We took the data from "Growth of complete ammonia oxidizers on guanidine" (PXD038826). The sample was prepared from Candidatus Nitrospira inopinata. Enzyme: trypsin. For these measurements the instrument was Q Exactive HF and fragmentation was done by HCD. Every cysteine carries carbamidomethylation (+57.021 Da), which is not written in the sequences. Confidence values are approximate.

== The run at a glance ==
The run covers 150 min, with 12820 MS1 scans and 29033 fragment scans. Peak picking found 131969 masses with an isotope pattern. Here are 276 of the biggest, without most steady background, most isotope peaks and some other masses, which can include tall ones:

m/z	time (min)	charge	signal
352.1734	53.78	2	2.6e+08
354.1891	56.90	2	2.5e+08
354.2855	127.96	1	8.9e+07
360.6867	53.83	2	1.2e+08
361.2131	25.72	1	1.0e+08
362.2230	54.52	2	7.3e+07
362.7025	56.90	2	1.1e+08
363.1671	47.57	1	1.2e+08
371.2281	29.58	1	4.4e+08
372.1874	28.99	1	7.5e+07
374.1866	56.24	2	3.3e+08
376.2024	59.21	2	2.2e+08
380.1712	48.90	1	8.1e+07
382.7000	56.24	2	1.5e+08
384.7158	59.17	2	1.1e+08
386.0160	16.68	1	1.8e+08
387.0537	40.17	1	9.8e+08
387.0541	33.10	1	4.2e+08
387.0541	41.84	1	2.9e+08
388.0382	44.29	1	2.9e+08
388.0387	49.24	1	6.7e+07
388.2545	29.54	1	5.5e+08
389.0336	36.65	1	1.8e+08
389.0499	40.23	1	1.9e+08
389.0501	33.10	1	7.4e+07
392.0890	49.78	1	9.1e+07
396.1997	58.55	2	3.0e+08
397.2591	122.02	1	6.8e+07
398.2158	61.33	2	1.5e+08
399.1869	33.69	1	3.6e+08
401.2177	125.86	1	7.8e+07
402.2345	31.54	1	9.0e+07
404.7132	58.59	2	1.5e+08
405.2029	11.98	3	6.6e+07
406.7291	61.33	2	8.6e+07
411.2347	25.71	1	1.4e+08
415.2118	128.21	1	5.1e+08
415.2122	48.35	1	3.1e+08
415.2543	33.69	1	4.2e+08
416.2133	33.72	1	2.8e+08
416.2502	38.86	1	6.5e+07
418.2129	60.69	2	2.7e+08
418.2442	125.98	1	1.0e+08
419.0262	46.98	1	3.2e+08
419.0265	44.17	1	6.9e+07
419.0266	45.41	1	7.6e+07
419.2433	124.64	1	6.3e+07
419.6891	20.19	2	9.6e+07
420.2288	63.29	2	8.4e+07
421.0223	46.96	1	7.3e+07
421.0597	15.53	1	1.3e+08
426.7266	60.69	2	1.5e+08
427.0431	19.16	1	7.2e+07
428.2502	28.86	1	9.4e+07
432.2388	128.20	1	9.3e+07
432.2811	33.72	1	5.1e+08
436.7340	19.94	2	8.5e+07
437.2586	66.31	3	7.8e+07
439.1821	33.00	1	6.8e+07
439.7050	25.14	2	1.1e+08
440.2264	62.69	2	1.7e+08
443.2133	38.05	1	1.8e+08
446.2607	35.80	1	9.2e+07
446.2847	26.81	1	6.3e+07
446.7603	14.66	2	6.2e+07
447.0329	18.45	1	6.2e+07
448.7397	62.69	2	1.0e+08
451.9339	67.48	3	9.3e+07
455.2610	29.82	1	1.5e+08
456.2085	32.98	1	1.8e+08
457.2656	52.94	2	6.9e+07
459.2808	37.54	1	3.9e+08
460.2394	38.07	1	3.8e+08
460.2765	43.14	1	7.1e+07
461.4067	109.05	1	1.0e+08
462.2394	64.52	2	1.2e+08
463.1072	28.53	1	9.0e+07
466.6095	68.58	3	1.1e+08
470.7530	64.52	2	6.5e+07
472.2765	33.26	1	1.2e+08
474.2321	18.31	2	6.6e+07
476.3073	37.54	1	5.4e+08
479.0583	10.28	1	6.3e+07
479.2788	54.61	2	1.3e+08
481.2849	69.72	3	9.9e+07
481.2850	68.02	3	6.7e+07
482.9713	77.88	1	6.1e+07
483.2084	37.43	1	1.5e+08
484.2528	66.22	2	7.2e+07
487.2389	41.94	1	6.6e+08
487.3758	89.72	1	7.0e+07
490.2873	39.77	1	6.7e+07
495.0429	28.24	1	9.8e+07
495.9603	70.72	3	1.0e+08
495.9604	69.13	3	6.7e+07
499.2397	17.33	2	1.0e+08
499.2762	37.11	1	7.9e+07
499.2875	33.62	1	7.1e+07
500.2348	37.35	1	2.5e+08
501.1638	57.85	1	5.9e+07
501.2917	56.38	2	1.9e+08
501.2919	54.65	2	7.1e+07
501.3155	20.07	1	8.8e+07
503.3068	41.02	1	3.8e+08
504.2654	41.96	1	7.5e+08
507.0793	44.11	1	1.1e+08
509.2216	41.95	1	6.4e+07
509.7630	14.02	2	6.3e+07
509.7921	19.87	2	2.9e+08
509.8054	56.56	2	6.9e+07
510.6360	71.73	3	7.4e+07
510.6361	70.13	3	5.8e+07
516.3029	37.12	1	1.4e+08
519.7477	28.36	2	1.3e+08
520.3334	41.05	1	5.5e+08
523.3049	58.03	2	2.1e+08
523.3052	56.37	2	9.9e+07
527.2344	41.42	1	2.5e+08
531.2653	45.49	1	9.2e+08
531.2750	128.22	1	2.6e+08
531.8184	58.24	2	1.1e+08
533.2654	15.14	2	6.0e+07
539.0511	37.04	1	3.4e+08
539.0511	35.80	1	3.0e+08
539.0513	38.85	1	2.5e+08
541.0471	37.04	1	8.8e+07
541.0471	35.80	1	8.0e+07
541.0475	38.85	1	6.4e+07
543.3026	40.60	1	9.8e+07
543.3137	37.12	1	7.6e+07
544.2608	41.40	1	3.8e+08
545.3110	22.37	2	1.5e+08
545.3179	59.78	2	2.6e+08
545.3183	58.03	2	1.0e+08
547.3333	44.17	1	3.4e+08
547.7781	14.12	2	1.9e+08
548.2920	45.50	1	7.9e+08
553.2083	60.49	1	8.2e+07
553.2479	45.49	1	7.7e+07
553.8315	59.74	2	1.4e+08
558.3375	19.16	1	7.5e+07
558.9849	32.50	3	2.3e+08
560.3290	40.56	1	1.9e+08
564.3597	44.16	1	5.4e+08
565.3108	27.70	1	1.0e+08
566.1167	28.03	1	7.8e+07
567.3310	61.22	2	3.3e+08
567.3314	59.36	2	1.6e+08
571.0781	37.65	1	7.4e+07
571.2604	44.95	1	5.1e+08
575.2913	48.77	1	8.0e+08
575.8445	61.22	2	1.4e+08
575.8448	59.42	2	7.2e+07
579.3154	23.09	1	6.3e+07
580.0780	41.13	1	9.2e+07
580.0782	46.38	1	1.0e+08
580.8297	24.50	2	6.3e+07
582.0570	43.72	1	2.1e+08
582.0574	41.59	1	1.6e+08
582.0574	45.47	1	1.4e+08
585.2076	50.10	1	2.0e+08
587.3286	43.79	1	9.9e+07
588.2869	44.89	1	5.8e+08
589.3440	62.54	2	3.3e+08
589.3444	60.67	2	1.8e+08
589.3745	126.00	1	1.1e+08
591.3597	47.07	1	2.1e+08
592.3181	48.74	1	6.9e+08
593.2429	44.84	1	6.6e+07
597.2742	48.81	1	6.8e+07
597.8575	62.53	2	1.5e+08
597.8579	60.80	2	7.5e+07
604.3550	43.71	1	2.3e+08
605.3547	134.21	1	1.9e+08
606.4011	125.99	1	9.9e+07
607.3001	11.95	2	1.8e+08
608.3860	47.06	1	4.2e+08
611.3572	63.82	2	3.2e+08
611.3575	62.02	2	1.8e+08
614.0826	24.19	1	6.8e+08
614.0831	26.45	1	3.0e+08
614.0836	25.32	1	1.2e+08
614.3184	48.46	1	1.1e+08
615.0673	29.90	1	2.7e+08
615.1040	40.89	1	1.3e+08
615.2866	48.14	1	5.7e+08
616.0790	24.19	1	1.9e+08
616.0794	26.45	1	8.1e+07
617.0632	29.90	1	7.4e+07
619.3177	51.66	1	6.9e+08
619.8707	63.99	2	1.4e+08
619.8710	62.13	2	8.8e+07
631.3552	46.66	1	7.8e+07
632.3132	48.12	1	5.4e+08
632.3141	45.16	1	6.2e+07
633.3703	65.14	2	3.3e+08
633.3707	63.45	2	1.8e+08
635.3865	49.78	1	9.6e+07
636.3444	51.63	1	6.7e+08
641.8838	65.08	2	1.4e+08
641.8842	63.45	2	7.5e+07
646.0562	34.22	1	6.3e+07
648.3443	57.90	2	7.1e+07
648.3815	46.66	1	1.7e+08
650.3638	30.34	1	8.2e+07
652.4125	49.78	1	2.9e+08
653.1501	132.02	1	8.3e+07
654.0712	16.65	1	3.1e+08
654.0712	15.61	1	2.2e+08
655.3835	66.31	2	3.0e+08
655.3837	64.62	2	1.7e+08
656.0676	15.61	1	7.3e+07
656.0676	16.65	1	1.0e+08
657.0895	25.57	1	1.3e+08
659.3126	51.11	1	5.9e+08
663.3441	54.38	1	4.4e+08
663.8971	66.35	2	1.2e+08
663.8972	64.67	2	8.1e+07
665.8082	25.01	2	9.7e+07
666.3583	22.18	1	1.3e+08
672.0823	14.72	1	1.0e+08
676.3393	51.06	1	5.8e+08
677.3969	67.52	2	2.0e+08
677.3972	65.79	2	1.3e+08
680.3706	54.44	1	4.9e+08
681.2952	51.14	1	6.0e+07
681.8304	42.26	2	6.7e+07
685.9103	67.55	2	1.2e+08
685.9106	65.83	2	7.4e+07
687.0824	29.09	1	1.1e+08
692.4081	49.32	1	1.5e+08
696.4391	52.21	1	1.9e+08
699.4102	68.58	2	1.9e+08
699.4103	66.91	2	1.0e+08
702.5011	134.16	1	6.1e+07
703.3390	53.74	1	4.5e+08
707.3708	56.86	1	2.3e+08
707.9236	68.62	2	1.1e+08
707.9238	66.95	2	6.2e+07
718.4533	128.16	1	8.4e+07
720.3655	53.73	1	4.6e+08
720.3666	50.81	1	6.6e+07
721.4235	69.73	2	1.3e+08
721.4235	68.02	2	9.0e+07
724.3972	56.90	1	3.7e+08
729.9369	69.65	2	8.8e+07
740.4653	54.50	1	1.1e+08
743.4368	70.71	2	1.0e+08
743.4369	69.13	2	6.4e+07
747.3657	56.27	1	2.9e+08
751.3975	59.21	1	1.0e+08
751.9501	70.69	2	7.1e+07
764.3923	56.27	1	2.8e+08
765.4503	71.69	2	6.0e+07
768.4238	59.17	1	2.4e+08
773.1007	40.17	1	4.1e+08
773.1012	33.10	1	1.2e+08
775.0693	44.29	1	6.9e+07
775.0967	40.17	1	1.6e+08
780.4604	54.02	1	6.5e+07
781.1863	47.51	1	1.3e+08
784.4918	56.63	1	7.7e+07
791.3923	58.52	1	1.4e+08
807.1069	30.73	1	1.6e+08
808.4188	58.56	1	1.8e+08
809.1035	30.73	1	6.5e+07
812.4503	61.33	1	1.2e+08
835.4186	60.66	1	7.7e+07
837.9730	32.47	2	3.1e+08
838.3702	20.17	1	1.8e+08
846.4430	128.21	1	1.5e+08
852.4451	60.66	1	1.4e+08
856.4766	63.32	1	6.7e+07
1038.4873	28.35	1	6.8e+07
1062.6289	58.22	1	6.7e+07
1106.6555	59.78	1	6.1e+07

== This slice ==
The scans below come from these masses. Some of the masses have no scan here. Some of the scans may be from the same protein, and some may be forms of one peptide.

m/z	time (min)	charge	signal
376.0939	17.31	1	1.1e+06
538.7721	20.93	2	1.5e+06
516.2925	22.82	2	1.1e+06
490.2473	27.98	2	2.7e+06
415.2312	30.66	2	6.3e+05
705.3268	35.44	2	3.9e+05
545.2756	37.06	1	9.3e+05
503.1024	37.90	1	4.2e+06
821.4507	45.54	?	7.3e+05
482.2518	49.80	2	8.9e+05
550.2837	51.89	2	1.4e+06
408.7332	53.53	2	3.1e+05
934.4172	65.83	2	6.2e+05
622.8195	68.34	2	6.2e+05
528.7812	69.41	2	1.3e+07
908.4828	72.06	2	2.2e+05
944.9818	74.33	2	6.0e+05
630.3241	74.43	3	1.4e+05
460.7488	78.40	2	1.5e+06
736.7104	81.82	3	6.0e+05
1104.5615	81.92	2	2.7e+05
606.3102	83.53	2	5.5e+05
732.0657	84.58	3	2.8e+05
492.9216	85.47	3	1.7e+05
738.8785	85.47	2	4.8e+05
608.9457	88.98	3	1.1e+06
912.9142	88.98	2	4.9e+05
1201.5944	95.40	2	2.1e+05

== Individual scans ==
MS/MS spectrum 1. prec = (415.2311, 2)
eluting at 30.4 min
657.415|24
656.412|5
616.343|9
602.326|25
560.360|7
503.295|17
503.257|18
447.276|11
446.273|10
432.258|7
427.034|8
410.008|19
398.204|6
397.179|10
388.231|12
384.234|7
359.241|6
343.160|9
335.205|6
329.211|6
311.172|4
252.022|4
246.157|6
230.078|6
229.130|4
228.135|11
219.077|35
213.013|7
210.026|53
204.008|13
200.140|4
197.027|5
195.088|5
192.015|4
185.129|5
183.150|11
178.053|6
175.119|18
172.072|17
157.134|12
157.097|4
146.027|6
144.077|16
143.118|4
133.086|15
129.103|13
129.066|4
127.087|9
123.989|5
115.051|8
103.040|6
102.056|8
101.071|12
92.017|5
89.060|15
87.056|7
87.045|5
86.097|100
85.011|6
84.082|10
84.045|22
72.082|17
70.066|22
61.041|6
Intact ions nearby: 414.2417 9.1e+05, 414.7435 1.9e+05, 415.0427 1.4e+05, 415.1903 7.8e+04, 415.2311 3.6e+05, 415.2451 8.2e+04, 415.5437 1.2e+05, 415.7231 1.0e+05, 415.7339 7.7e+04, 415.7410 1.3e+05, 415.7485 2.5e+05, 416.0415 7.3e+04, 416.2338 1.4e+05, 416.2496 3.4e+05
Best candidate: (carb)-LGGAEIAR (prob. 40%); DVQQIAR (prob. 25%)
Protein: Small ribosomal subunit protein uS3 (rpsC, A0A0S4KW28, Candidatus Nitrospira), if the peptide is right
Ions assigned for the leading candidate: y1 at 175.119, y2 at 246.157, y3 at 359.241, y6 at 616.343, b1 at 157.097, y2-NH3 at 229.130, a1 at 129.103, imm E-H2O at 84.045, imm L/I at 86.097, imm E at 102.056

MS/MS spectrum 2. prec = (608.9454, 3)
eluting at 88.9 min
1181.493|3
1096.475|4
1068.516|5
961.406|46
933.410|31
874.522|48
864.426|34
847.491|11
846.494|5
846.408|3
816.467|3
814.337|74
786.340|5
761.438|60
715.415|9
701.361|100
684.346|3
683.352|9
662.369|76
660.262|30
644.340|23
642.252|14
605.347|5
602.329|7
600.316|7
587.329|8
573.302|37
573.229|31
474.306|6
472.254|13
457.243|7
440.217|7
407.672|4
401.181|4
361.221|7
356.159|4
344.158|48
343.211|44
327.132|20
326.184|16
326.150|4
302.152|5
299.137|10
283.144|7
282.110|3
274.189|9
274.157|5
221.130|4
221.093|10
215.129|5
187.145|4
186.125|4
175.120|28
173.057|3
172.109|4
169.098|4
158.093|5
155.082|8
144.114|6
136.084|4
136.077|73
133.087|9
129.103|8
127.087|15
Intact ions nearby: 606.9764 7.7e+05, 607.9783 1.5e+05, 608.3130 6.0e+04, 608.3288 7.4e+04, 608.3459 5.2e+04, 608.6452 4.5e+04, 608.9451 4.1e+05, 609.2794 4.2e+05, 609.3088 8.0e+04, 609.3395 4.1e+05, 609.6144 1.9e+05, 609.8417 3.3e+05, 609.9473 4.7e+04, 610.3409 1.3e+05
Best candidate: RDEGDSPGFYGATEPAR (prob. 99%)
Protein: Putative Vitamin B12 transporter BtuB (NITINOP_2550, A0A0S4L0I7, Candidatus Nitrospira)
Ions assigned: y1 at 175.120, y3 at 343.211, y3++ at 172.109, y4 at 472.254, y5 at 573.302, y6 at 644.340, y7 at 701.361, y8 at 864.426, y10 at 1068.516, b3 at 401.181, b5 at 573.229, b6 at 660.262, b8 at 814.337, b8++ at 407.672, b9 at 961.406, b11 at 1181.493, y1-NH3 at 158.093, y3-NH3 at 326.184, y7-H2O at 683.352, y8-H2O at 846.408, b4-NH3++ at 221.093, b6-H2O at 642.252, a8 at 786.340, a9 at 933.410, int PG-CO at 127.087, int PG at 155.082, int PA at 169.098, int GD at 173.057, int PGF at 302.152, imm Y at 136.077

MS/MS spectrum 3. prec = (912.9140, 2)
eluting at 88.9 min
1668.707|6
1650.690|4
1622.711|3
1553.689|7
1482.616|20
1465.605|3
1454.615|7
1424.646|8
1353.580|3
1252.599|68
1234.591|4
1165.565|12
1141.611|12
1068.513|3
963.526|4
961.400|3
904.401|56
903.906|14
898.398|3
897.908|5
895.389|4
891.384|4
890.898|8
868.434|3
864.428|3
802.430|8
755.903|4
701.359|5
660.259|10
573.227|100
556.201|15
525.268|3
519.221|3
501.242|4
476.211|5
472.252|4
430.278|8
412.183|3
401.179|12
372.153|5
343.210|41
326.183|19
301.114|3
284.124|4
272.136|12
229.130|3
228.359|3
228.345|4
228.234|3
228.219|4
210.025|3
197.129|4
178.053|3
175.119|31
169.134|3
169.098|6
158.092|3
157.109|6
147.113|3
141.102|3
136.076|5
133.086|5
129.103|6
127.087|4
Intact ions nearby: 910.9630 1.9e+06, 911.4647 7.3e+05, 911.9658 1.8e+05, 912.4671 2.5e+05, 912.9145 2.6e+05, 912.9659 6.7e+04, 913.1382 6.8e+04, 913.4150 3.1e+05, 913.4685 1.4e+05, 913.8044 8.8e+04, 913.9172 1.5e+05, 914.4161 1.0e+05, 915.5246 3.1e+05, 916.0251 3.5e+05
The same neutral mass as scan 2, at another charge and at about the same time. Recurring here: scan 2's b6, b9, y1, y3, y4, y7, y8 and y10.
Best candidate: RDEGDSPGFYGATEPAR (prob. 99%)
Protein: Putative Vitamin B12 transporter BtuB (NITINOP_2550, A0A0S4L0I7, Candidatus Nitrospira)
Ions assigned: y1 at 175.119, y3 at 343.210, y4 at 472.252, y7 at 701.359, y8 at 864.428, y10 at 1068.513, y11 at 1165.565, y12 at 1252.599, y14 at 1424.646, y15 at 1553.689, y16 at 1668.707, b2 at 272.136, b3 at 401.179, b5 at 573.227, b6 at 660.259, b9 at 961.400, b13 at 1353.580, b14 at 1482.616, y1-H2O at 157.109, y1-NH3 at 158.092, y2-NH3 at 229.130, y3-NH3 at 326.183, y12-H2O at 1234.591, b5-NH3 at 556.201, a14 at 1454.615, precursor-H2O++ at 903.906, precursor-NH3++ at 904.401, int PA-CO at 141.102, int PA at 169.098, imm Y at 136.076

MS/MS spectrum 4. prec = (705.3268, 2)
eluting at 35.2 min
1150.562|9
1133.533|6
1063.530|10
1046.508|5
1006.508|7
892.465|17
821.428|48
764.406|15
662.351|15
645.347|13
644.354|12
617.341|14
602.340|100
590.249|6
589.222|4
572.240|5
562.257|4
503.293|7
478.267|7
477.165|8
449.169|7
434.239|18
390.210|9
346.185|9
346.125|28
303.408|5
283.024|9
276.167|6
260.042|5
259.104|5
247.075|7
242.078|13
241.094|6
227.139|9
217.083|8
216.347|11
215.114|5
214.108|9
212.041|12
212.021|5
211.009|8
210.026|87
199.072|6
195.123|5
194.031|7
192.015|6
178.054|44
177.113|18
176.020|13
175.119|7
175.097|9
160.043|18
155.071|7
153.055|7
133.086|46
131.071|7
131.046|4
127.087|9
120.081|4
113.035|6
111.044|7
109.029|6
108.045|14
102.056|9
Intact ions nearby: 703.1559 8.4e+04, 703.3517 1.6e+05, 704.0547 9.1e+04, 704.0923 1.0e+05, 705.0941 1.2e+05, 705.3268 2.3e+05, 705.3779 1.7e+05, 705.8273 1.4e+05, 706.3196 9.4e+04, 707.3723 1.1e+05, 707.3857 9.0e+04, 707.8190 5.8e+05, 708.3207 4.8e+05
Best candidate: (carb)-SESGNAGFNLNTR (prob. 90%)
Protein: Putative Vitamin B12 transporter BtuB (NITINOP_2550, A0A0S4L0I7, Candidatus Nitrospira)
Ions assigned: y1 at 175.119, y2 at 276.167, y3 at 390.210, y4 at 503.293, y5 at 617.341, y6 at 764.406, y7 at 821.428, y8 at 892.465, y9 at 1006.508, y10 at 1063.530, y11 at 1150.562, b1 at 131.046, b6 at 589.222, y10-NH3 at 1046.508, y11-NH3 at 1133.533, b2-H2O at 242.078, int SGN-H2O at 241.094, int SGN at 259.104, imm E at 102.056, imm F at 120.081

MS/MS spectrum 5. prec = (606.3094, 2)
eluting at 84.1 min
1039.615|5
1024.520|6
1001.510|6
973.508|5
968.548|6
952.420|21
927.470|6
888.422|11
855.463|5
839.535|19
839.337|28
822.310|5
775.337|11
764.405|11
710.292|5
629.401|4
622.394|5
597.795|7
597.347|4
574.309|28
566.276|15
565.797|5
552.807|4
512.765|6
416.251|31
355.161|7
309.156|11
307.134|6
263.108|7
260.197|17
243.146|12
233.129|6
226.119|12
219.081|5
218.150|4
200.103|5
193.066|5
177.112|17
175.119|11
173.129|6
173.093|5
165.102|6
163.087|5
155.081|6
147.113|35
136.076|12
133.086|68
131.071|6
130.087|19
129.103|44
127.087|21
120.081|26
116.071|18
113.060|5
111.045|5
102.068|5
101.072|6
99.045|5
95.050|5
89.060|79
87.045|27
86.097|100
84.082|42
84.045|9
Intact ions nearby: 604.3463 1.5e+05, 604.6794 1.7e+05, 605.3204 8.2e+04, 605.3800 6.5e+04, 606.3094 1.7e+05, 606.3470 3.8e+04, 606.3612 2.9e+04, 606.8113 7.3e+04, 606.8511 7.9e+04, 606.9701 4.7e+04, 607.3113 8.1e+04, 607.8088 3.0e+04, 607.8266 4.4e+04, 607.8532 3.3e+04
Best candidate: (carb)-M(ox)FRTDEIIK (prob. 70%)
Protein: Ammonia monooxygenase, subunit A (amoA, A0A0S4KUL9, Candidatus Nitrospira), if the peptide is right
Ions assigned: y1 at 147.113, y2 at 260.197, b5 at 710.292, b6 at 839.337, b7 at 952.420, y1-H2O at 129.103, y1-NH3 at 130.087, b6-CH4SO at 775.337, b6-NH3 at 822.310, b7-CH4SO at 888.422, b8-CH4SO at 1001.510, precursor-CH4SO++ at 574.309, precursor-NH3++ at 597.795, imm E-H2O at 84.045, imm K-NH3 at 84.082, imm L/I at 86.097, imm F at 120.081

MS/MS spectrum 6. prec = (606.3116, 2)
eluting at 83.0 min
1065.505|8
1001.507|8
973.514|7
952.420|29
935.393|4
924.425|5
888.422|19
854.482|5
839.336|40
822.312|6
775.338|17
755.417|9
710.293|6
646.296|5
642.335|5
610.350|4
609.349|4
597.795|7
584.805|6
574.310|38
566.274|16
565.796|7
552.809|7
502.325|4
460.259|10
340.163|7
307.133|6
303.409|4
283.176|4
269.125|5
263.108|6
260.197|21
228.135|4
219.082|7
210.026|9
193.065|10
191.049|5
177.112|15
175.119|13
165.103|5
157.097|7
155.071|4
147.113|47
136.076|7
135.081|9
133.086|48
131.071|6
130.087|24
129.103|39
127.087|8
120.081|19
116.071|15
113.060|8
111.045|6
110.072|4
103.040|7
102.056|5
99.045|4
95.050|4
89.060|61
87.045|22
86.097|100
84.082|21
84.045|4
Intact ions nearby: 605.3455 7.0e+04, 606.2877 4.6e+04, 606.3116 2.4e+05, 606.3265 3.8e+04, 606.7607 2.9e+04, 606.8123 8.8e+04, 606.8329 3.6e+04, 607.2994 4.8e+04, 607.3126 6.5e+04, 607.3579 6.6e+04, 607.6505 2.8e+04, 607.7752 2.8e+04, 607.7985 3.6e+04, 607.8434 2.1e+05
Best candidate: (carb)-M(ox)FRTDEIIK (prob. 85%)
Protein: Ammonia monooxygenase, subunit A (amoA, A0A0S4KUL9, Candidatus Nitrospira)
Ions assigned: y1 at 147.113, y2 at 260.197, y4 at 502.325, b1 at 191.049, b5 at 710.293, b6 at 839.336, b7 at 952.420, b8 at 1065.505, y1-H2O at 129.103, y1-NH3 at 130.087, b5-CH4SO at 646.296, b6-CH4SO at 775.338, b6-NH3 at 822.312, b7-CH4SO at 888.422, b7-NH3 at 935.393, b8-CH4SO at 1001.507, a7 at 924.425, precursor-CH4SO++ at 574.310, precursor-NH3++ at 597.795, imm E-H2O at 84.045, imm K-NH3 at 84.082, imm L/I at 86.097, imm E at 102.056, imm F at 120.081

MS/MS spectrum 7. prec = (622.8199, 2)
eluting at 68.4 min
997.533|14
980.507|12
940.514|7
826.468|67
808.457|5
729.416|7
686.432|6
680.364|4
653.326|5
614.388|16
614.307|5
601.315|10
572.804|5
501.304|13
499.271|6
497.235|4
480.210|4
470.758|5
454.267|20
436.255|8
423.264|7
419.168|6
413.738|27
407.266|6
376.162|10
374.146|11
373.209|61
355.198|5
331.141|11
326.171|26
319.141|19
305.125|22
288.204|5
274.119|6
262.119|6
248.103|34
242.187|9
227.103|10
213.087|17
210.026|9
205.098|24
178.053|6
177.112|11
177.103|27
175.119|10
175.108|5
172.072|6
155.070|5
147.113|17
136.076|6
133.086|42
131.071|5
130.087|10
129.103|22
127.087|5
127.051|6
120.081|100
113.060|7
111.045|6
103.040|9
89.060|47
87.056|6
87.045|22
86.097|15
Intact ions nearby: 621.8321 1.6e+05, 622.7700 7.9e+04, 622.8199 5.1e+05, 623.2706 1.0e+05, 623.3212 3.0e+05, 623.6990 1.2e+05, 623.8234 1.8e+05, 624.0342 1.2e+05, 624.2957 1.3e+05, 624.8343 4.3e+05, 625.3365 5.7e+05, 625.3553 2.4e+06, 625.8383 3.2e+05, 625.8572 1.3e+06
Best candidate: (carb)-GFGNPDLKPEK (prob. 85%)
Protein: Putative Vitamin B12 transporter BtuB (NITINOP_2550, A0A0S4L0I7, Candidatus Nitrospira)
Ions assigned: y1 at 147.113, y3 at 373.209, y4 at 501.304, y5 at 614.388, y6 at 729.416, y7 at 826.468, y7++ at 413.738, y8 at 940.514, y8++ at 470.758, y9 at 997.533, y9++ at 499.271, y10++ at 572.804, b2 at 248.103, b3 at 305.125, b4 at 419.168, y1-H2O at 129.103, y1-NH3 at 130.087, y3-H2O at 355.198, y7-H2O at 808.457, y9-NH3 at 980.507, precursor-NH3++ at 614.307, int GN at 172.072, int FG-CO at 177.103, int FG at 205.098, int PD at 213.087, int PE at 227.103, int LK at 242.187, int FGN at 319.141, int PDL at 326.171, int PDLK at 454.267, int PDLKPE at 680.364, imm L/I at 86.097, imm N at 87.056, imm F at 120.081

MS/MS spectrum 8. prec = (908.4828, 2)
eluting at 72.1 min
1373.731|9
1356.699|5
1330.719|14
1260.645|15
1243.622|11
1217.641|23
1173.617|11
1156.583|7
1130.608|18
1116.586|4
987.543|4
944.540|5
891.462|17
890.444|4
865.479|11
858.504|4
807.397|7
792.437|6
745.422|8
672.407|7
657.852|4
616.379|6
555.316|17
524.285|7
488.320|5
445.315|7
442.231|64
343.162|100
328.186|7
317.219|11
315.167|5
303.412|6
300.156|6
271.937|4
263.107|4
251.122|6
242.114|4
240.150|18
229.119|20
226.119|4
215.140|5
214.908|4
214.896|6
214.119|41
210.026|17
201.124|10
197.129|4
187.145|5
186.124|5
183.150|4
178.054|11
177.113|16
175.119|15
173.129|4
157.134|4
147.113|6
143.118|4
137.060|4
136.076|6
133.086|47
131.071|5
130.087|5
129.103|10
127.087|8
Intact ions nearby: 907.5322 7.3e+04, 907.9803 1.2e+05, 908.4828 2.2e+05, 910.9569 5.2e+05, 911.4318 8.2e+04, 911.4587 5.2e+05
Best candidate: SAVEVISGEELEQKGIK (prob. 85%)
Protein: Putative Vitamin B12 transporter BtuB (NITINOP_2550, A0A0S4L0I7, Candidatus Nitrospira)
Ions assigned: y1 at 147.113, y3 at 317.219, y4 at 445.315, y8 at 944.540, y10 at 1130.608, y11 at 1217.641, y12 at 1330.719, y1-H2O at 129.103, y1-NH3 at 130.087

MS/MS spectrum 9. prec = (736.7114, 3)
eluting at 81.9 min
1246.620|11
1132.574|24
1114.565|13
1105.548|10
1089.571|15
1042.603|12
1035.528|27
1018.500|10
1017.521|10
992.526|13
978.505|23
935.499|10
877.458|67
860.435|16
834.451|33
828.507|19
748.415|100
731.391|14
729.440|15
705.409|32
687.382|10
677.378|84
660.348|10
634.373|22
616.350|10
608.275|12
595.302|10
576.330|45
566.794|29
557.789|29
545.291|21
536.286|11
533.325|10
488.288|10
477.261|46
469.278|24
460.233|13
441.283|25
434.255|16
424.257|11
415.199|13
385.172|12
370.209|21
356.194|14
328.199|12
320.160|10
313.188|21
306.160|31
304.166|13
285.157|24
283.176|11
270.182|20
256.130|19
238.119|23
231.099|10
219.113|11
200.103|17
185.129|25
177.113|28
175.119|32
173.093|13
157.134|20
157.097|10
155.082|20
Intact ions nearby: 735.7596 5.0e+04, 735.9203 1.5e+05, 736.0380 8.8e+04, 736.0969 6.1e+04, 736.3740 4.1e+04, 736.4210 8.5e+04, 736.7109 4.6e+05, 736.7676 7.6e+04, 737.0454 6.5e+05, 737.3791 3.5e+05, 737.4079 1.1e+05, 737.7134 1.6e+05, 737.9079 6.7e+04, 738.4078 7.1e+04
Best candidate: LAQGVFATSSGGPGTEATVK(carb)MR (prob. 90%)
Protein: Putative Vitamin B12 transporter BtuB (NITINOP_2550, A0A0S4L0I7, Candidatus Nitrospira)
Ions assigned: y1 at 175.119, y2 at 306.160, y3 at 477.261, y4 at 576.330, y5 at 677.378, y6 at 748.415, y7 at 877.458, y8 at 978.505, y9 at 1035.528, y10 at 1132.574, y10++ at 566.794, y11++ at 595.302, y12 at 1246.620, b2 at 185.129, b3 at 313.188, b4 at 370.209, b5 at 469.278, b6 at 616.350, b7 at 687.382, y3-NH3 at 460.233, y5-NH3 at 660.348, y6-NH3 at 731.391, y7-NH3 at 860.435, y9-NH3 at 1018.500, y10-H2O at 1114.565, y10-H2O++ at 557.789, a2 at 157.134, a5 at 441.283, int GP at 155.082, int GV at 157.097, int AT at 173.093, int AQ at 200.103, int FA at 219.113, int TE at 231.099, int PGT-H2O at 238.119, int PGT at 256.130, int QGV at 285.157, int GVF at 304.166, int FAT at 320.160, int AQGV at 356.194, int PGTE at 385.172

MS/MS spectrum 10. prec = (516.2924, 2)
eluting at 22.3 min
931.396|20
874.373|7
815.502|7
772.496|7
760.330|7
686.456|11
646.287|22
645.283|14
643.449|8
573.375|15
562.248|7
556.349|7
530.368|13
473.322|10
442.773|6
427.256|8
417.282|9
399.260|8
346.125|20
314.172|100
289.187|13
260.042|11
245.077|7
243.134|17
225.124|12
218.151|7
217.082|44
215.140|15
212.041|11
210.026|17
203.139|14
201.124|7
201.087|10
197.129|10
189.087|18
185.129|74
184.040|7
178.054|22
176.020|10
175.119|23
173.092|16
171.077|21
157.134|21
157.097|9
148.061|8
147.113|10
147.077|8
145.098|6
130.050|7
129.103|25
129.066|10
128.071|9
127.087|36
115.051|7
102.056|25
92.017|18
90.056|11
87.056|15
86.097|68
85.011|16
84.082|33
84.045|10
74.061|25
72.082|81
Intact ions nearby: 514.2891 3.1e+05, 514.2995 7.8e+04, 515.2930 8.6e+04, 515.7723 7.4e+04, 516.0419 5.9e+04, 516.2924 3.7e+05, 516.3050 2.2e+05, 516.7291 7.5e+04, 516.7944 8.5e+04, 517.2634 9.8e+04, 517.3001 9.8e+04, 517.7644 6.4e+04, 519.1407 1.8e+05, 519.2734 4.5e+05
Best candidate: TDEIIK(carb)AAK (prob. 85%)
Protein: Ammonia monooxygenase, subunit A (amoA, A0A0S4KUL9, Candidatus Nitrospira)
Ions assigned: y1 at 147.113, y2 at 218.151, y3 at 289.187, y5 at 573.375, y6 at 686.456, y7 at 815.502, b2 at 217.082, b3 at 346.125, y1-H2O at 129.103, y2-NH3 at 201.124, y5-NH3 at 556.349, a1 at 74.061, a2 at 189.087, imm E-H2O at 84.045, imm K-NH3 at 84.082, imm L/I at 86.097, imm E at 102.056

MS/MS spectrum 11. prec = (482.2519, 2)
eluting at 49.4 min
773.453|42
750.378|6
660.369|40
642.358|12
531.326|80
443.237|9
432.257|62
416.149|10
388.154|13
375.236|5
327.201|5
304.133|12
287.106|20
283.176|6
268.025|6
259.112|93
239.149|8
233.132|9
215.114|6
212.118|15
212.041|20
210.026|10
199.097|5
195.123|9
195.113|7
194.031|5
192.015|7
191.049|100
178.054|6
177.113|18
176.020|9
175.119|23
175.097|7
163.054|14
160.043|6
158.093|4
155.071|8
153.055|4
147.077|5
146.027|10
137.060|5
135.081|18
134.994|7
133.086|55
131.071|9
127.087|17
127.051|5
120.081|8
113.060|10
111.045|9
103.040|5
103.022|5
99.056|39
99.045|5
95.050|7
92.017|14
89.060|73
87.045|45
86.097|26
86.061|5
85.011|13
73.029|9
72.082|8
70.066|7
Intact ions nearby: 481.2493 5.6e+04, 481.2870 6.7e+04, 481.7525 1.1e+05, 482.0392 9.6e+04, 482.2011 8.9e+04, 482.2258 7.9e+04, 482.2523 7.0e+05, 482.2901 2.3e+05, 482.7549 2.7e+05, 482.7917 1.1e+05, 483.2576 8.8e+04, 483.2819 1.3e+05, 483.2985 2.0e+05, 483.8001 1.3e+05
Best candidate: (carb)-M(ox)IEVGSLR (prob. 90%)
Protein: Ammonia monooxygenase, subunit A (amoA, A0A0S4KUL9, Candidatus Nitrospira)
Ions assigned: y1 at 175.119, y3 at 375.236, y4 at 432.257, y5 at 531.326, y6 at 660.369, y7 at 773.453, b1 at 191.049, b2 at 304.133, y1-NH3 at 158.093, y6-H2O at 642.358, a1 at 163.054, imm V at 72.082, imm L/I at 86.097

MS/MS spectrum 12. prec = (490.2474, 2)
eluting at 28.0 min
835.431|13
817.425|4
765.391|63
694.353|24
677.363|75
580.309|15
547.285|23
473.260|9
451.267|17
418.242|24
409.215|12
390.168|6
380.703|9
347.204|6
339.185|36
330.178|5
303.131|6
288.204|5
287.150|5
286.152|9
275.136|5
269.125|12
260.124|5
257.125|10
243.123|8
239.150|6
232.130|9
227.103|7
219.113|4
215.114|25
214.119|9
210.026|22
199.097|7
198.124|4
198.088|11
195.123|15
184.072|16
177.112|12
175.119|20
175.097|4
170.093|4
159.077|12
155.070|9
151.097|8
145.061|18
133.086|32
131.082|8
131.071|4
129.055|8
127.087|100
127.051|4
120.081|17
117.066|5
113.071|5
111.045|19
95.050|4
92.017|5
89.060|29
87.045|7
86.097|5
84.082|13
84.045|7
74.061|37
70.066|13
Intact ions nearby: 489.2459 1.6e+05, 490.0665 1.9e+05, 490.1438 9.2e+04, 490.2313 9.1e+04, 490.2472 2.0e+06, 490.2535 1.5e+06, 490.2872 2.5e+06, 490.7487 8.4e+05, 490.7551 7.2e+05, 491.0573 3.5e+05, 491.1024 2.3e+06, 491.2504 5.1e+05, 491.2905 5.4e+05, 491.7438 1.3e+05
Best candidate: (carb)-TGTPEYIR (prob. 90%)
Protein: Ammonia monooxygenase, subunit A (amoA, A0A0S4KUL9, Candidatus Nitrospira)
Ions assigned: y1 at 175.119, y2 at 288.204, y3 at 451.267, y4 at 580.309, y5 at 677.363, y5++ at 339.185, y7 at 835.431, b1 at 145.061, b3 at 303.131, y5-H2O++ at 330.178, y6-H2O++ at 380.703, y7-H2O at 817.425, y7-H2O++ at 409.215, b2-H2O at 184.072, a1 at 117.066, a3 at 275.136, int PEY at 390.168, imm P at 70.066, imm T at 74.061, imm E-H2O at 84.045, imm L/I at 86.097

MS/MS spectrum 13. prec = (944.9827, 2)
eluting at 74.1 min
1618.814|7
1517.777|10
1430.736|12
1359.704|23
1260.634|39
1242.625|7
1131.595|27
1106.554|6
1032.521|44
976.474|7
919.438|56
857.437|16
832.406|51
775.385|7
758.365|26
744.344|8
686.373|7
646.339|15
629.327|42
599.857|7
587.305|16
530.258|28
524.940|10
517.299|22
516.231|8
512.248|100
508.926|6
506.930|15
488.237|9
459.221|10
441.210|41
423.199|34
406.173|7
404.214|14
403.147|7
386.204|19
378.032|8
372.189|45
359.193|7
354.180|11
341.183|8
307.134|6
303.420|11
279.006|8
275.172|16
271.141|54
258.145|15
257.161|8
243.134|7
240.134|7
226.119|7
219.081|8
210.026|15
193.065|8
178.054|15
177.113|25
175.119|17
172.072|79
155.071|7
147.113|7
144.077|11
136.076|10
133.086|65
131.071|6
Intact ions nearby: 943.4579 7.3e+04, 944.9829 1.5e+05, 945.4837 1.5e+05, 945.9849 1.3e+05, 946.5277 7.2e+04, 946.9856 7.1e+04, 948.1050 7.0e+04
Best candidate: (carb)-QVTSAVEVISGEELEQK (prob. 90%)
Protein: Putative Vitamin B12 transporter BtuB (NITINOP_2550, A0A0S4L0I7, Candidatus Nitrospira)
Ions assigned: y1 at 147.113, y2 at 275.172, y3 at 404.214, y4 at 517.299, y5 at 646.339, y6 at 775.385, y7 at 832.406, y8 at 919.438, y9 at 1032.521, y10 at 1131.595, y11 at 1260.634, y12 at 1359.704, y13 at 1430.736, y14 at 1517.777, y15 at 1618.814, b1 at 172.072, b2 at 271.141, b3 at 372.189, b4 at 459.221, b5 at 530.258, b6 at 629.327, b7 at 758.365, b8 at 857.437, y2-H2O at 257.161, y2-NH3 at 258.145, y3-H2O at 386.204, y11-H2O at 1242.625, b3-H2O at 354.180, b4-H2O at 441.210, b5-H2O at 512.248, a1 at 144.077, int EL at 243.134, int VTSA at 359.193, int SGEE at 403.147

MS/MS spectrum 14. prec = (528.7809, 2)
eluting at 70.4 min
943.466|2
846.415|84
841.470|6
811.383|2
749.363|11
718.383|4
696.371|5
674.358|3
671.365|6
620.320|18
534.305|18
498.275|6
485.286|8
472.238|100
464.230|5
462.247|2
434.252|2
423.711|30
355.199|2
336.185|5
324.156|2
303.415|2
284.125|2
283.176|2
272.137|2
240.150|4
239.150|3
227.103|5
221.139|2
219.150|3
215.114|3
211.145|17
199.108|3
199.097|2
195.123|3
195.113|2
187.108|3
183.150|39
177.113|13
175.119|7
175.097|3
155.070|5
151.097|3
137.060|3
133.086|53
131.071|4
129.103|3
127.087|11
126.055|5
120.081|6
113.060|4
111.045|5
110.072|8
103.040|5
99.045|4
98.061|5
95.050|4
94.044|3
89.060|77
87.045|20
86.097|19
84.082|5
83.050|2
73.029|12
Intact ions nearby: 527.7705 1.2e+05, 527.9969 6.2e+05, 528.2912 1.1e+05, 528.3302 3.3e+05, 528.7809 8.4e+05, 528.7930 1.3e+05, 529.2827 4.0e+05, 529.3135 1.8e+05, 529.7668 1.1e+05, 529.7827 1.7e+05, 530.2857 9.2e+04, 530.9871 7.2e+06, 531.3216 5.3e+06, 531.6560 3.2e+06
Best candidate: LPPEGVAMSR (prob. 99%)
Protein: Ammonia monooxygenase, subunit A (amoA, A0A0S4KUL9, Candidatus Nitrospira)
Ions assigned: y1 at 175.119, y4 at 464.230, y6 at 620.320, y7 at 749.363, y8 at 846.415, y8++ at 423.711, y9 at 943.466, y9++ at 472.238, b2 at 211.145, a2 at 183.150, int PP at 195.113, int PE-CO at 199.108, int PE at 227.103, int PEG at 284.125, int PPE at 324.156, imm L/I at 86.097

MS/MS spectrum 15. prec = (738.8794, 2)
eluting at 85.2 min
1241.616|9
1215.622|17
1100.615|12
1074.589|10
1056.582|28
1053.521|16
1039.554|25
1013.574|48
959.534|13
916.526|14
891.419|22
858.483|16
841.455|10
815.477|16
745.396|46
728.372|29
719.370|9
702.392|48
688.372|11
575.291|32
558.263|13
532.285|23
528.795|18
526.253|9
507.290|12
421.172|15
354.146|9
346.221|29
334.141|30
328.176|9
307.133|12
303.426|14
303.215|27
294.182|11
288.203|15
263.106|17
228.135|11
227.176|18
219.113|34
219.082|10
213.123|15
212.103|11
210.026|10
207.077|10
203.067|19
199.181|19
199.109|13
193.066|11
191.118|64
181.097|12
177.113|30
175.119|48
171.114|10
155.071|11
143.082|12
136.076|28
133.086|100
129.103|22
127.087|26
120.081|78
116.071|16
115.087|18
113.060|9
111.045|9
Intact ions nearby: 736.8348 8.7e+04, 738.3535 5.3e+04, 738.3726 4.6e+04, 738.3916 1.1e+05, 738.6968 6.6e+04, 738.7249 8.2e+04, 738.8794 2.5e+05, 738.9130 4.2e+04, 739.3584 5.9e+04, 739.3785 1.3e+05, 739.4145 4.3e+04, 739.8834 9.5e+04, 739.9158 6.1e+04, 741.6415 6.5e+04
Best candidate: AFDSPTLGLGGDK(carb)R (prob. 85%)
Protein: Putative Vitamin B12 transporter BtuB (NITINOP_2550, A0A0S4L0I7, Candidatus Nitrospira)
Ions assigned: y1 at 175.119, y2 at 346.221, y5 at 575.291, y6 at 688.372, y7 at 745.396, y8 at 858.483, y9 at 959.534, y10 at 1056.582, y10++ at 528.795, b2 at 219.113, b3 at 334.141, b4 at 421.172, y5-NH3 at 558.263, y7-NH3 at 728.372, y8-NH3 at 841.455, y10-NH3 at 1039.554, y12-NH3 at 1241.616, a2 at 191.118, int LG at 171.114, int PT-H2O at 181.097, int PT at 199.109, int DS at 203.067, int GLG at 228.135, imm F at 120.081

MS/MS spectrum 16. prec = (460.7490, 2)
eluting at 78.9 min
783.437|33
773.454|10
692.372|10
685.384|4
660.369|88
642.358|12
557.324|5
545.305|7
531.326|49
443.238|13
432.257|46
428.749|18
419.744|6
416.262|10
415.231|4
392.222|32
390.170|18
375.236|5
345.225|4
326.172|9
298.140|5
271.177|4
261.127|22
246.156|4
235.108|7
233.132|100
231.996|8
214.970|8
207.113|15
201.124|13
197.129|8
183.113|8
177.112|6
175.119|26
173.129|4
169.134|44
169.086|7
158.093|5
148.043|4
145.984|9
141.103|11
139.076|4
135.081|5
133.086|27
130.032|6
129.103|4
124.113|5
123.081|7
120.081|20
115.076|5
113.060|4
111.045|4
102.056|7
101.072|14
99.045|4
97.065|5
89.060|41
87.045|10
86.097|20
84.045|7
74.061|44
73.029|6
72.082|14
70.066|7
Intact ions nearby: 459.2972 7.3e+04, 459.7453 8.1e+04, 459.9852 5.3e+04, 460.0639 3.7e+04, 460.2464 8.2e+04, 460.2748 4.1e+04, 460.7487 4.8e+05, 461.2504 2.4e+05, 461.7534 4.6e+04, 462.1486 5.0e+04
Compared with scan 11, this peptide measures about 43.01 Da lighter. Recurring here: that scan's y1, y3, y4, y5, y6 and y7. Shifted by that mass: that scan's b2 to 261.127.
Best candidate: M(ox)IEVGSLR (prob. 99%)
Protein: Ammonia monooxygenase, subunit A (amoA, A0A0S4KUL9, Candidatus Nitrospira)
Ions assigned: y1 at 175.119, y3 at 375.236, y4 at 432.257, y5 at 531.326, y6 at 660.369, y7 at 773.454, b2 at 261.127, b3 at 390.170, y1-NH3 at 158.093, y2-NH3 at 271.177, y4-NH3 at 415.231, y6-H2O at 642.358, b2-CH4SO at 197.129, b3-CH4SO at 326.172, a2 at 233.132, precursor-CH4SO++ at 428.749, int SL-CO at 173.129, int SL-H2O at 183.113, int SL at 201.124, imm V at 72.082, imm E-H2O at 84.045, imm L/I at 86.097, imm E at 102.056

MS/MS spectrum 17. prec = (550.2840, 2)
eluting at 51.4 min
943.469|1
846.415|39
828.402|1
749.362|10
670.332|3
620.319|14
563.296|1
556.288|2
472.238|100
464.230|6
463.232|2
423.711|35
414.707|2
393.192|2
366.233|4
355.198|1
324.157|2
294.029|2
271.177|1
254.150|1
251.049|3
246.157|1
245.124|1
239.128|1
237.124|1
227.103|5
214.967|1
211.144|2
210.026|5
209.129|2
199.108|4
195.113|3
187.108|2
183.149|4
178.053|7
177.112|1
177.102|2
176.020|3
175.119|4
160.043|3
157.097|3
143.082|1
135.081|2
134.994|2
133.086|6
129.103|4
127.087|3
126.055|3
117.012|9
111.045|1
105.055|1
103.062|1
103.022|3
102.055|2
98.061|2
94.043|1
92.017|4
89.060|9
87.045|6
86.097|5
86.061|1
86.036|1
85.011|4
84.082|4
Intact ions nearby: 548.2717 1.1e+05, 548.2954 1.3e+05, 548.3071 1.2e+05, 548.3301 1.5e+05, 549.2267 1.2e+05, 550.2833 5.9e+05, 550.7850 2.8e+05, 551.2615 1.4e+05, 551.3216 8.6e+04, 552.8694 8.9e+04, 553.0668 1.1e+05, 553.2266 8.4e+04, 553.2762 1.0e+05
Compared with scan 14, the neutral mass is about 43.01 Da heavier. Recurring here: scan 14's y1, y4, y6, y7, y8, y8++, y9 and y9++. Moved by the same mass: scan 14's b2 to 254.150.
Best candidate: (carb)-LPPEGVAMSR (prob. 85%)
Protein: Ammonia monooxygenase, subunit A (amoA, A0A0S4KUL9, Candidatus Nitrospira)
Ions assigned: y1 at 175.119, y3 at 393.192, y4 at 464.230, y5 at 563.296, y6 at 620.319, y7 at 749.362, y8 at 846.415, y8++ at 423.711, y9 at 943.469, y9++ at 472.238, b1 at 157.097, b2 at 254.150, y2-NH3 at 245.124, y8-H2O at 828.402, y8-H2O++ at 414.707, y9-H2O++ at 463.232, a1 at 129.103, int PP at 195.113, int PE-CO at 199.108, int PE at 227.103, int PPE at 324.157, imm L/I at 86.097, imm E at 102.055

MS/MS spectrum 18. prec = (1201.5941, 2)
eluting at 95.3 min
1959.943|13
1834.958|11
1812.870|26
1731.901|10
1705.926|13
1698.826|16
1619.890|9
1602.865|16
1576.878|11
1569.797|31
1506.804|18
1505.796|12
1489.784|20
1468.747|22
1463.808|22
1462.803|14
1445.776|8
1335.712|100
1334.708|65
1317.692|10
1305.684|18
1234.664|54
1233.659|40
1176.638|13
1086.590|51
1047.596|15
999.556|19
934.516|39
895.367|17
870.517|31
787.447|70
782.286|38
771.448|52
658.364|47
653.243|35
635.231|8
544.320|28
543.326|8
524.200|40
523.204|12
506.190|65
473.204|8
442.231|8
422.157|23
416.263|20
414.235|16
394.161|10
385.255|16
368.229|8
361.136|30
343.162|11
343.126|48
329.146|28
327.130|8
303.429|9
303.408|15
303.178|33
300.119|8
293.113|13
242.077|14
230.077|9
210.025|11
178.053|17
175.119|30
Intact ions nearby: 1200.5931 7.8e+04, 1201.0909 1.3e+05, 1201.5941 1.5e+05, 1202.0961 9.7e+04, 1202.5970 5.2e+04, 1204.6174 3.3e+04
Best candidate: VDNLFNETYEEIFPFGTPIR picked at isotope +1 (prob. 99%)
Protein: Putative Vitamin B12 transporter BtuB (NITINOP_2550, A0A0S4L0I7, Candidatus Nitrospira)
Ions assigned: y1 at 175.119, y3 at 385.255, y5 at 543.326, y7 at 787.447, y8 at 934.516, y9 at 1047.596, y10 at 1176.638, y11 at 1305.684, y12 at 1468.747, y13 at 1569.797, y14 at 1698.826, y15 at 1812.870, y16 at 1959.943, b3 at 329.146, b4 at 442.231, y3-NH3 at 368.229, a4 at 414.235, int DNL at 343.162, int ETY at 394.161, int YEE at 422.157, int ETYE at 523.204

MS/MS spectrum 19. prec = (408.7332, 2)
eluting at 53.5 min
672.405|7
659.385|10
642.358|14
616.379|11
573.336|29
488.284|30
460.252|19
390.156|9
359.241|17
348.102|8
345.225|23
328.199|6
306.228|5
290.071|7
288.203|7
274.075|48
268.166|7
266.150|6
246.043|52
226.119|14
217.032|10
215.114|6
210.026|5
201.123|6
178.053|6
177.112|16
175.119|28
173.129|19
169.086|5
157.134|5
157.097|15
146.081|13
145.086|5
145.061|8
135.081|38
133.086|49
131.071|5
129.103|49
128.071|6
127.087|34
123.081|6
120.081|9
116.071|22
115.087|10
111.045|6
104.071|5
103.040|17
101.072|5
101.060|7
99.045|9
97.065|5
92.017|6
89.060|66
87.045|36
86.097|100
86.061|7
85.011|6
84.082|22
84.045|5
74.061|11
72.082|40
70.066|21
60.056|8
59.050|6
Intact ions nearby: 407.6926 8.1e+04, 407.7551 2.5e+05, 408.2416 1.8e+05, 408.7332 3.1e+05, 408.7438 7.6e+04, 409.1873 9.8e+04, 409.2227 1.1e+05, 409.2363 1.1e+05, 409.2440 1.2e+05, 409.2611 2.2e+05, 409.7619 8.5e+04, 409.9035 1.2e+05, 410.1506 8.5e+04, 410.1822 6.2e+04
Best candidate: (carb)-TVIDGLR (prob. 90%)
Protein: Putative Vitamin B12 transporter BtuB (NITINOP_2550, A0A0S4L0I7, Candidatus Nitrospira)
Ions assigned: y1 at 175.119, y2 at 288.203, y3 at 345.225, y4 at 460.252, y5 at 573.336, y6 at 672.405, b1 at 145.061, y3-NH3 at 328.199, b2-H2O at 226.119, imm V at 72.082, imm T at 74.061, imm L/I at 86.097

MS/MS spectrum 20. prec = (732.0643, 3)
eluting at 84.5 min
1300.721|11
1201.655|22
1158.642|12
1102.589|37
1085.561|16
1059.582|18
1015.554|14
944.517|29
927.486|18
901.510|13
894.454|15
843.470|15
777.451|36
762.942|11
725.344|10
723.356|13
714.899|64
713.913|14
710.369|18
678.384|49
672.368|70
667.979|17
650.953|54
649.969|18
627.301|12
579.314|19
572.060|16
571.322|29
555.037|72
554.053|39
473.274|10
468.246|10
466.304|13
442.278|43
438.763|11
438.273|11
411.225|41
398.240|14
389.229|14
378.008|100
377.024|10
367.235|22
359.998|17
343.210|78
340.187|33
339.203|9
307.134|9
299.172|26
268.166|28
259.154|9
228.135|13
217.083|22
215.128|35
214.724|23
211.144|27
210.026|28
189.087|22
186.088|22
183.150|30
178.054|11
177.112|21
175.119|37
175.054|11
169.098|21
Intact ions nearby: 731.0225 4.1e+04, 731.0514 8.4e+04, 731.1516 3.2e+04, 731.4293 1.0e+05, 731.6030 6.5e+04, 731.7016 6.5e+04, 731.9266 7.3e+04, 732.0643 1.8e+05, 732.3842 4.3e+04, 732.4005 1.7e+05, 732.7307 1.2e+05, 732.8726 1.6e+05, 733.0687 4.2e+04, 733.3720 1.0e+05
Best candidate: SEPLEAPAVVVSATK(carb)TEVPAR (prob. 90%)
Protein: Putative Vitamin B12 transporter BtuB (NITINOP_2550, A0A0S4L0I7, Candidatus Nitrospira)
Ions assigned: y1 at 175.119, y3 at 343.210, y4 at 442.278, y5 at 571.322, y6 at 672.368, y7 at 843.470, y8 at 944.517, y9 at 1015.554, y10 at 1102.589, y11 at 1201.655, y12 at 1300.721, b2 at 217.083, b6 at 627.301, b9 at 894.454, y8-NH3 at 927.486, y10-NH3 at 1085.561, a2 at 189.087, int PAV at 268.166, int APAV at 339.203, int EPL at 340.187, int PAVV at 367.235, int PLEA at 411.225, int PAVVV at 466.304, int PLEAPA at 579.314

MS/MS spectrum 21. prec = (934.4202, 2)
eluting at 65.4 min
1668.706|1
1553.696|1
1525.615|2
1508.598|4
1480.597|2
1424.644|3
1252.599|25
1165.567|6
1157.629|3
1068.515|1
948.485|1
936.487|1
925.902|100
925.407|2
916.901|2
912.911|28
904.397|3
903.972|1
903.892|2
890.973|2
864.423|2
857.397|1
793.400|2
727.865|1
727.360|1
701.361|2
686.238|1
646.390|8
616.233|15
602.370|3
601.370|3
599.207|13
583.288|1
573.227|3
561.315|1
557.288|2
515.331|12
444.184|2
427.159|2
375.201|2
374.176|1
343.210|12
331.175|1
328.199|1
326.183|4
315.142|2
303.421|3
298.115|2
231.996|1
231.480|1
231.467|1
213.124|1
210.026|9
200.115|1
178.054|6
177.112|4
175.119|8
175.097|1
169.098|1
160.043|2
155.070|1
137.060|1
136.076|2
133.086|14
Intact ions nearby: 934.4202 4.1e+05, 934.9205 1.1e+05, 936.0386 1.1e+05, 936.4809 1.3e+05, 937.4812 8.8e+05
Against scan 2, the neutral mass is about 43.01 Da heavier. The peaks in common include scan 2's y1, y3, y7, y8 and y10. Moved by the same mass: that scan's b3 to 444.184, b5 to 616.233.
Best candidate: (carb)-RDEGDSPGFYGATEPAR (prob. 90%)
Protein: Putative Vitamin B12 transporter BtuB (NITINOP_2550, A0A0S4L0I7, Candidatus Nitrospira)
Ions assigned: y1 at 175.119, y3 at 343.210, y7 at 701.361, y8 at 864.423, y10 at 1068.515, y11 at 1165.567, y11++ at 583.288, y12 at 1252.599, y14 at 1424.644, y15 at 1553.696, y16 at 1668.706, b1 at 200.115, b2 at 315.142, b3 at 444.184, b5 at 616.233, b14 at 1525.615, y3-NH3 at 326.183, b2-NH3 at 298.115, b3-NH3 at 427.159, b5-NH3 at 599.207, b6-NH3 at 686.238, b14-NH3 at 1508.598, precursor-H2O++ at 925.407, precursor-NH3++ at 925.902, int PA at 169.098, imm Y at 136.076

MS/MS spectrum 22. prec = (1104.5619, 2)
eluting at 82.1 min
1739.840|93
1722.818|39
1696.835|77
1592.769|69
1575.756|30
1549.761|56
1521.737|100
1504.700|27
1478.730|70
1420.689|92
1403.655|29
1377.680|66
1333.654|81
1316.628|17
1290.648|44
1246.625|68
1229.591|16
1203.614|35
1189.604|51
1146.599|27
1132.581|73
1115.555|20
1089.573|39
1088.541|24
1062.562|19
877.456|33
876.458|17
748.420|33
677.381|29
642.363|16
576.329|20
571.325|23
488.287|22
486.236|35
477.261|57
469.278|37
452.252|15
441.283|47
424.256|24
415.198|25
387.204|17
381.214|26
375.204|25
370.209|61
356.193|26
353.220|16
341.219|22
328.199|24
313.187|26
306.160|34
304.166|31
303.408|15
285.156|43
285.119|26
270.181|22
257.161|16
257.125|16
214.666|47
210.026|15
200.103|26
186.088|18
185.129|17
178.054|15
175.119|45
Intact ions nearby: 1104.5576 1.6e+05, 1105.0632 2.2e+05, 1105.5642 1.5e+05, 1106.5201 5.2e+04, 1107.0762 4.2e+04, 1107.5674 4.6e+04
Same neutral mass as scan 9, in a different charge state and at about the same time. Shared peaks include that scan's y2, y3, y4, y5, y6, y7, y10 and y12.
Best candidate: LAQGVFATSSGGPGTEATVK(carb)MR (prob. 90%)
Protein: Putative Vitamin B12 transporter BtuB (NITINOP_2550, A0A0S4L0I7, Candidatus Nitrospira)
Ions assigned: y1 at 175.119, y2 at 306.160, y3 at 477.261, y4 at 576.329, y5 at 677.381, y6 at 748.420, y7 at 877.456, y10 at 1132.581, y11 at 1189.604, y12 at 1246.625, y13 at 1333.654, y14 at 1420.689, y15 at 1521.737, y16 at 1592.769, y17 at 1739.840, b2 at 185.129, b3 at 313.187, b4 at 370.209, b5 at 469.278, y10-NH3 at 1115.555, y12-NH3 at 1229.591, y13-NH3 at 1316.628, y14-NH3 at 1403.655, y15-NH3 at 1504.700, y16-NH3 at 1575.756, y17-NH3 at 1722.818, b5-NH3 at 452.252, a5 at 441.283, int QG at 186.088, int AQ at 200.103, int AQG at 257.125, int QGV at 285.156, int GVF at 304.166, int AQGV at 356.193, int GVFA at 375.204

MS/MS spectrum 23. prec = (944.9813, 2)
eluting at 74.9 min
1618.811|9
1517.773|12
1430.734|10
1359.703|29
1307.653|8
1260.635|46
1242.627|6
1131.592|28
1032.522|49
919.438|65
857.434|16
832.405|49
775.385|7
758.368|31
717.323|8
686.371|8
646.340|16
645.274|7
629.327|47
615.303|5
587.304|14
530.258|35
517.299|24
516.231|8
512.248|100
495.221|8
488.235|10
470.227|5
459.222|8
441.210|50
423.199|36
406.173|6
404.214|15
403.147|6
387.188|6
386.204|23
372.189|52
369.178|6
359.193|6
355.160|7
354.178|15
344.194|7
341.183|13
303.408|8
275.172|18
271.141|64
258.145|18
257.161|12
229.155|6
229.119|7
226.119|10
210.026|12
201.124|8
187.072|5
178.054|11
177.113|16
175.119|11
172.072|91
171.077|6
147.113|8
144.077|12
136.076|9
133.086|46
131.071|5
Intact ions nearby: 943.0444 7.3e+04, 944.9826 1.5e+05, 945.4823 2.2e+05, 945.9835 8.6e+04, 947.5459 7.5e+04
The same precursor as scan 13. Recurring here: scan 13's y8, y9, y10, y11, y12, y13, y14 and y15.
Best candidate: (carb)-QVTSAVEVISGEELEQK (prob. 90%)
Protein: Putative Vitamin B12 transporter BtuB (NITINOP_2550, A0A0S4L0I7, Candidatus Nitrospira)
Ions assigned: y1 at 147.113, y2 at 275.172, y3 at 404.214, y4 at 517.299, y5 at 646.340, y6 at 775.385, y7 at 832.405, y8 at 919.438, y9 at 1032.522, y10 at 1131.592, y11 at 1260.635, y12 at 1359.703, y13 at 1430.734, y14 at 1517.773, y15 at 1618.811, b1 at 172.072, b2 at 271.141, b3 at 372.189, b4 at 459.222, b5 at 530.258, b6 at 629.327, b7 at 758.368, b8 at 857.434, y2-H2O at 257.161, y2-NH3 at 258.145, y3-H2O at 386.204, y3-NH3 at 387.188, y11-H2O at 1242.627, b3-H2O at 354.178, b3-NH3 at 355.160, b4-H2O at 441.210, b5-H2O at 512.248, a1 at 144.077, a3 at 344.194, int GE at 187.072, int VT at 201.124, int VE at 229.119, int VTSA at 359.193, int SGEE at 403.147

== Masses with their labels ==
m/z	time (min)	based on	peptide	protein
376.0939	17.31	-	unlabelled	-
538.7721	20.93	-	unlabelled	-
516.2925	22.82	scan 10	TDEIIK(carb)AAK	amoA
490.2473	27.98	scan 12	(carb)-TGTPEYIR	amoA
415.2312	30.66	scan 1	(carb)-LGGAEIAR (only a guess)	rpsC, if the peptide is right
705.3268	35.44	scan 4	(carb)-SESGNAGFNLNTR	Putative Vitamin B12 transporter BtuB (A0A0S4L0I7)
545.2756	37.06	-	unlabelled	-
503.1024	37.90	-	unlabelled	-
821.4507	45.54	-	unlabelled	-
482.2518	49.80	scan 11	(carb)-M(ox)IEVGSLR	amoA
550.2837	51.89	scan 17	(carb)-LPPEGVAMSR	amoA
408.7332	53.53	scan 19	(carb)-TVIDGLR	Putative Vitamin B12 transporter BtuB (A0A0S4L0I7)
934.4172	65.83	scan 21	(carb)-RDEGDSPGFYGATEPAR	Putative Vitamin B12 transporter BtuB (A0A0S4L0I7)
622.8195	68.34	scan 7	(carb)-GFGNPDLKPEK	Putative Vitamin B12 transporter BtuB (A0A0S4L0I7)
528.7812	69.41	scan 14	LPPEGVAMSR	amoA
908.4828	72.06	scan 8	SAVEVISGEELEQKGIK	Putative Vitamin B12 transporter BtuB (A0A0S4L0I7)
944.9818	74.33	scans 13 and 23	(carb)-QVTSAVEVISGEELEQK	Putative Vitamin B12 transporter BtuB (A0A0S4L0I7)
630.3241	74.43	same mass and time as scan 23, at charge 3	(carb)-QVTSAVEVISGEELEQK	Putative Vitamin B12 transporter BtuB (A0A0S4L0I7)
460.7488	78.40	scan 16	M(ox)IEVGSLR	amoA
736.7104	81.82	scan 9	LAQGVFATSSGGPGTEATVK(carb)MR	Putative Vitamin B12 transporter BtuB (A0A0S4L0I7)
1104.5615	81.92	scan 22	LAQGVFATSSGGPGTEATVK(carb)MR	Putative Vitamin B12 transporter BtuB (A0A0S4L0I7)
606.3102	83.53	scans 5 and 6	(carb)-M(ox)FRTDEIIK	amoA
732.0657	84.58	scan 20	SEPLEAPAVVVSATK(carb)TEVPAR	Putative Vitamin B12 transporter BtuB (A0A0S4L0I7)
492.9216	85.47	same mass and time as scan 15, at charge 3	AFDSPTLGLGGDK(carb)R	Putative Vitamin B12 transporter BtuB (A0A0S4L0I7)
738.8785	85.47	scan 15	AFDSPTLGLGGDK(carb)R	Putative Vitamin B12 transporter BtuB (A0A0S4L0I7)
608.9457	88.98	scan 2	RDEGDSPGFYGATEPAR	Putative Vitamin B12 transporter BtuB (A0A0S4L0I7)
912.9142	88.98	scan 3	RDEGDSPGFYGATEPAR	Putative Vitamin B12 transporter BtuB (A0A0S4L0I7)
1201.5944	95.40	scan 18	VDNLFNETYEEIFPFGTPIR picked at isotope +1	Putative Vitamin B12 transporter BtuB (A0A0S4L0I7)

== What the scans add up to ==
- Scans 2, 3, 4, 7, 8, 9, 13, 15, 18, 19, 20, 21, 22 and 23: 10 peptides of Putative Vitamin B12 transporter BtuB (NITINOP_2550, A0A0S4L0I7, Candidatus Nitrospira). These scans cover residues 37-106, 313-325, 379-395, 469-479, 565-578 and 647-666 of its 680 residues.
- Scans 6, 10, 11, 12, 14, 16 and 17: 5 peptides of Ammonia monooxygenase, subunit A (amoA, A0A0S4KUL9, Candidatus Nitrospira). These scans cover residues 1-22 and 195-210 of its 281 residues. Scan 5 may belong here too.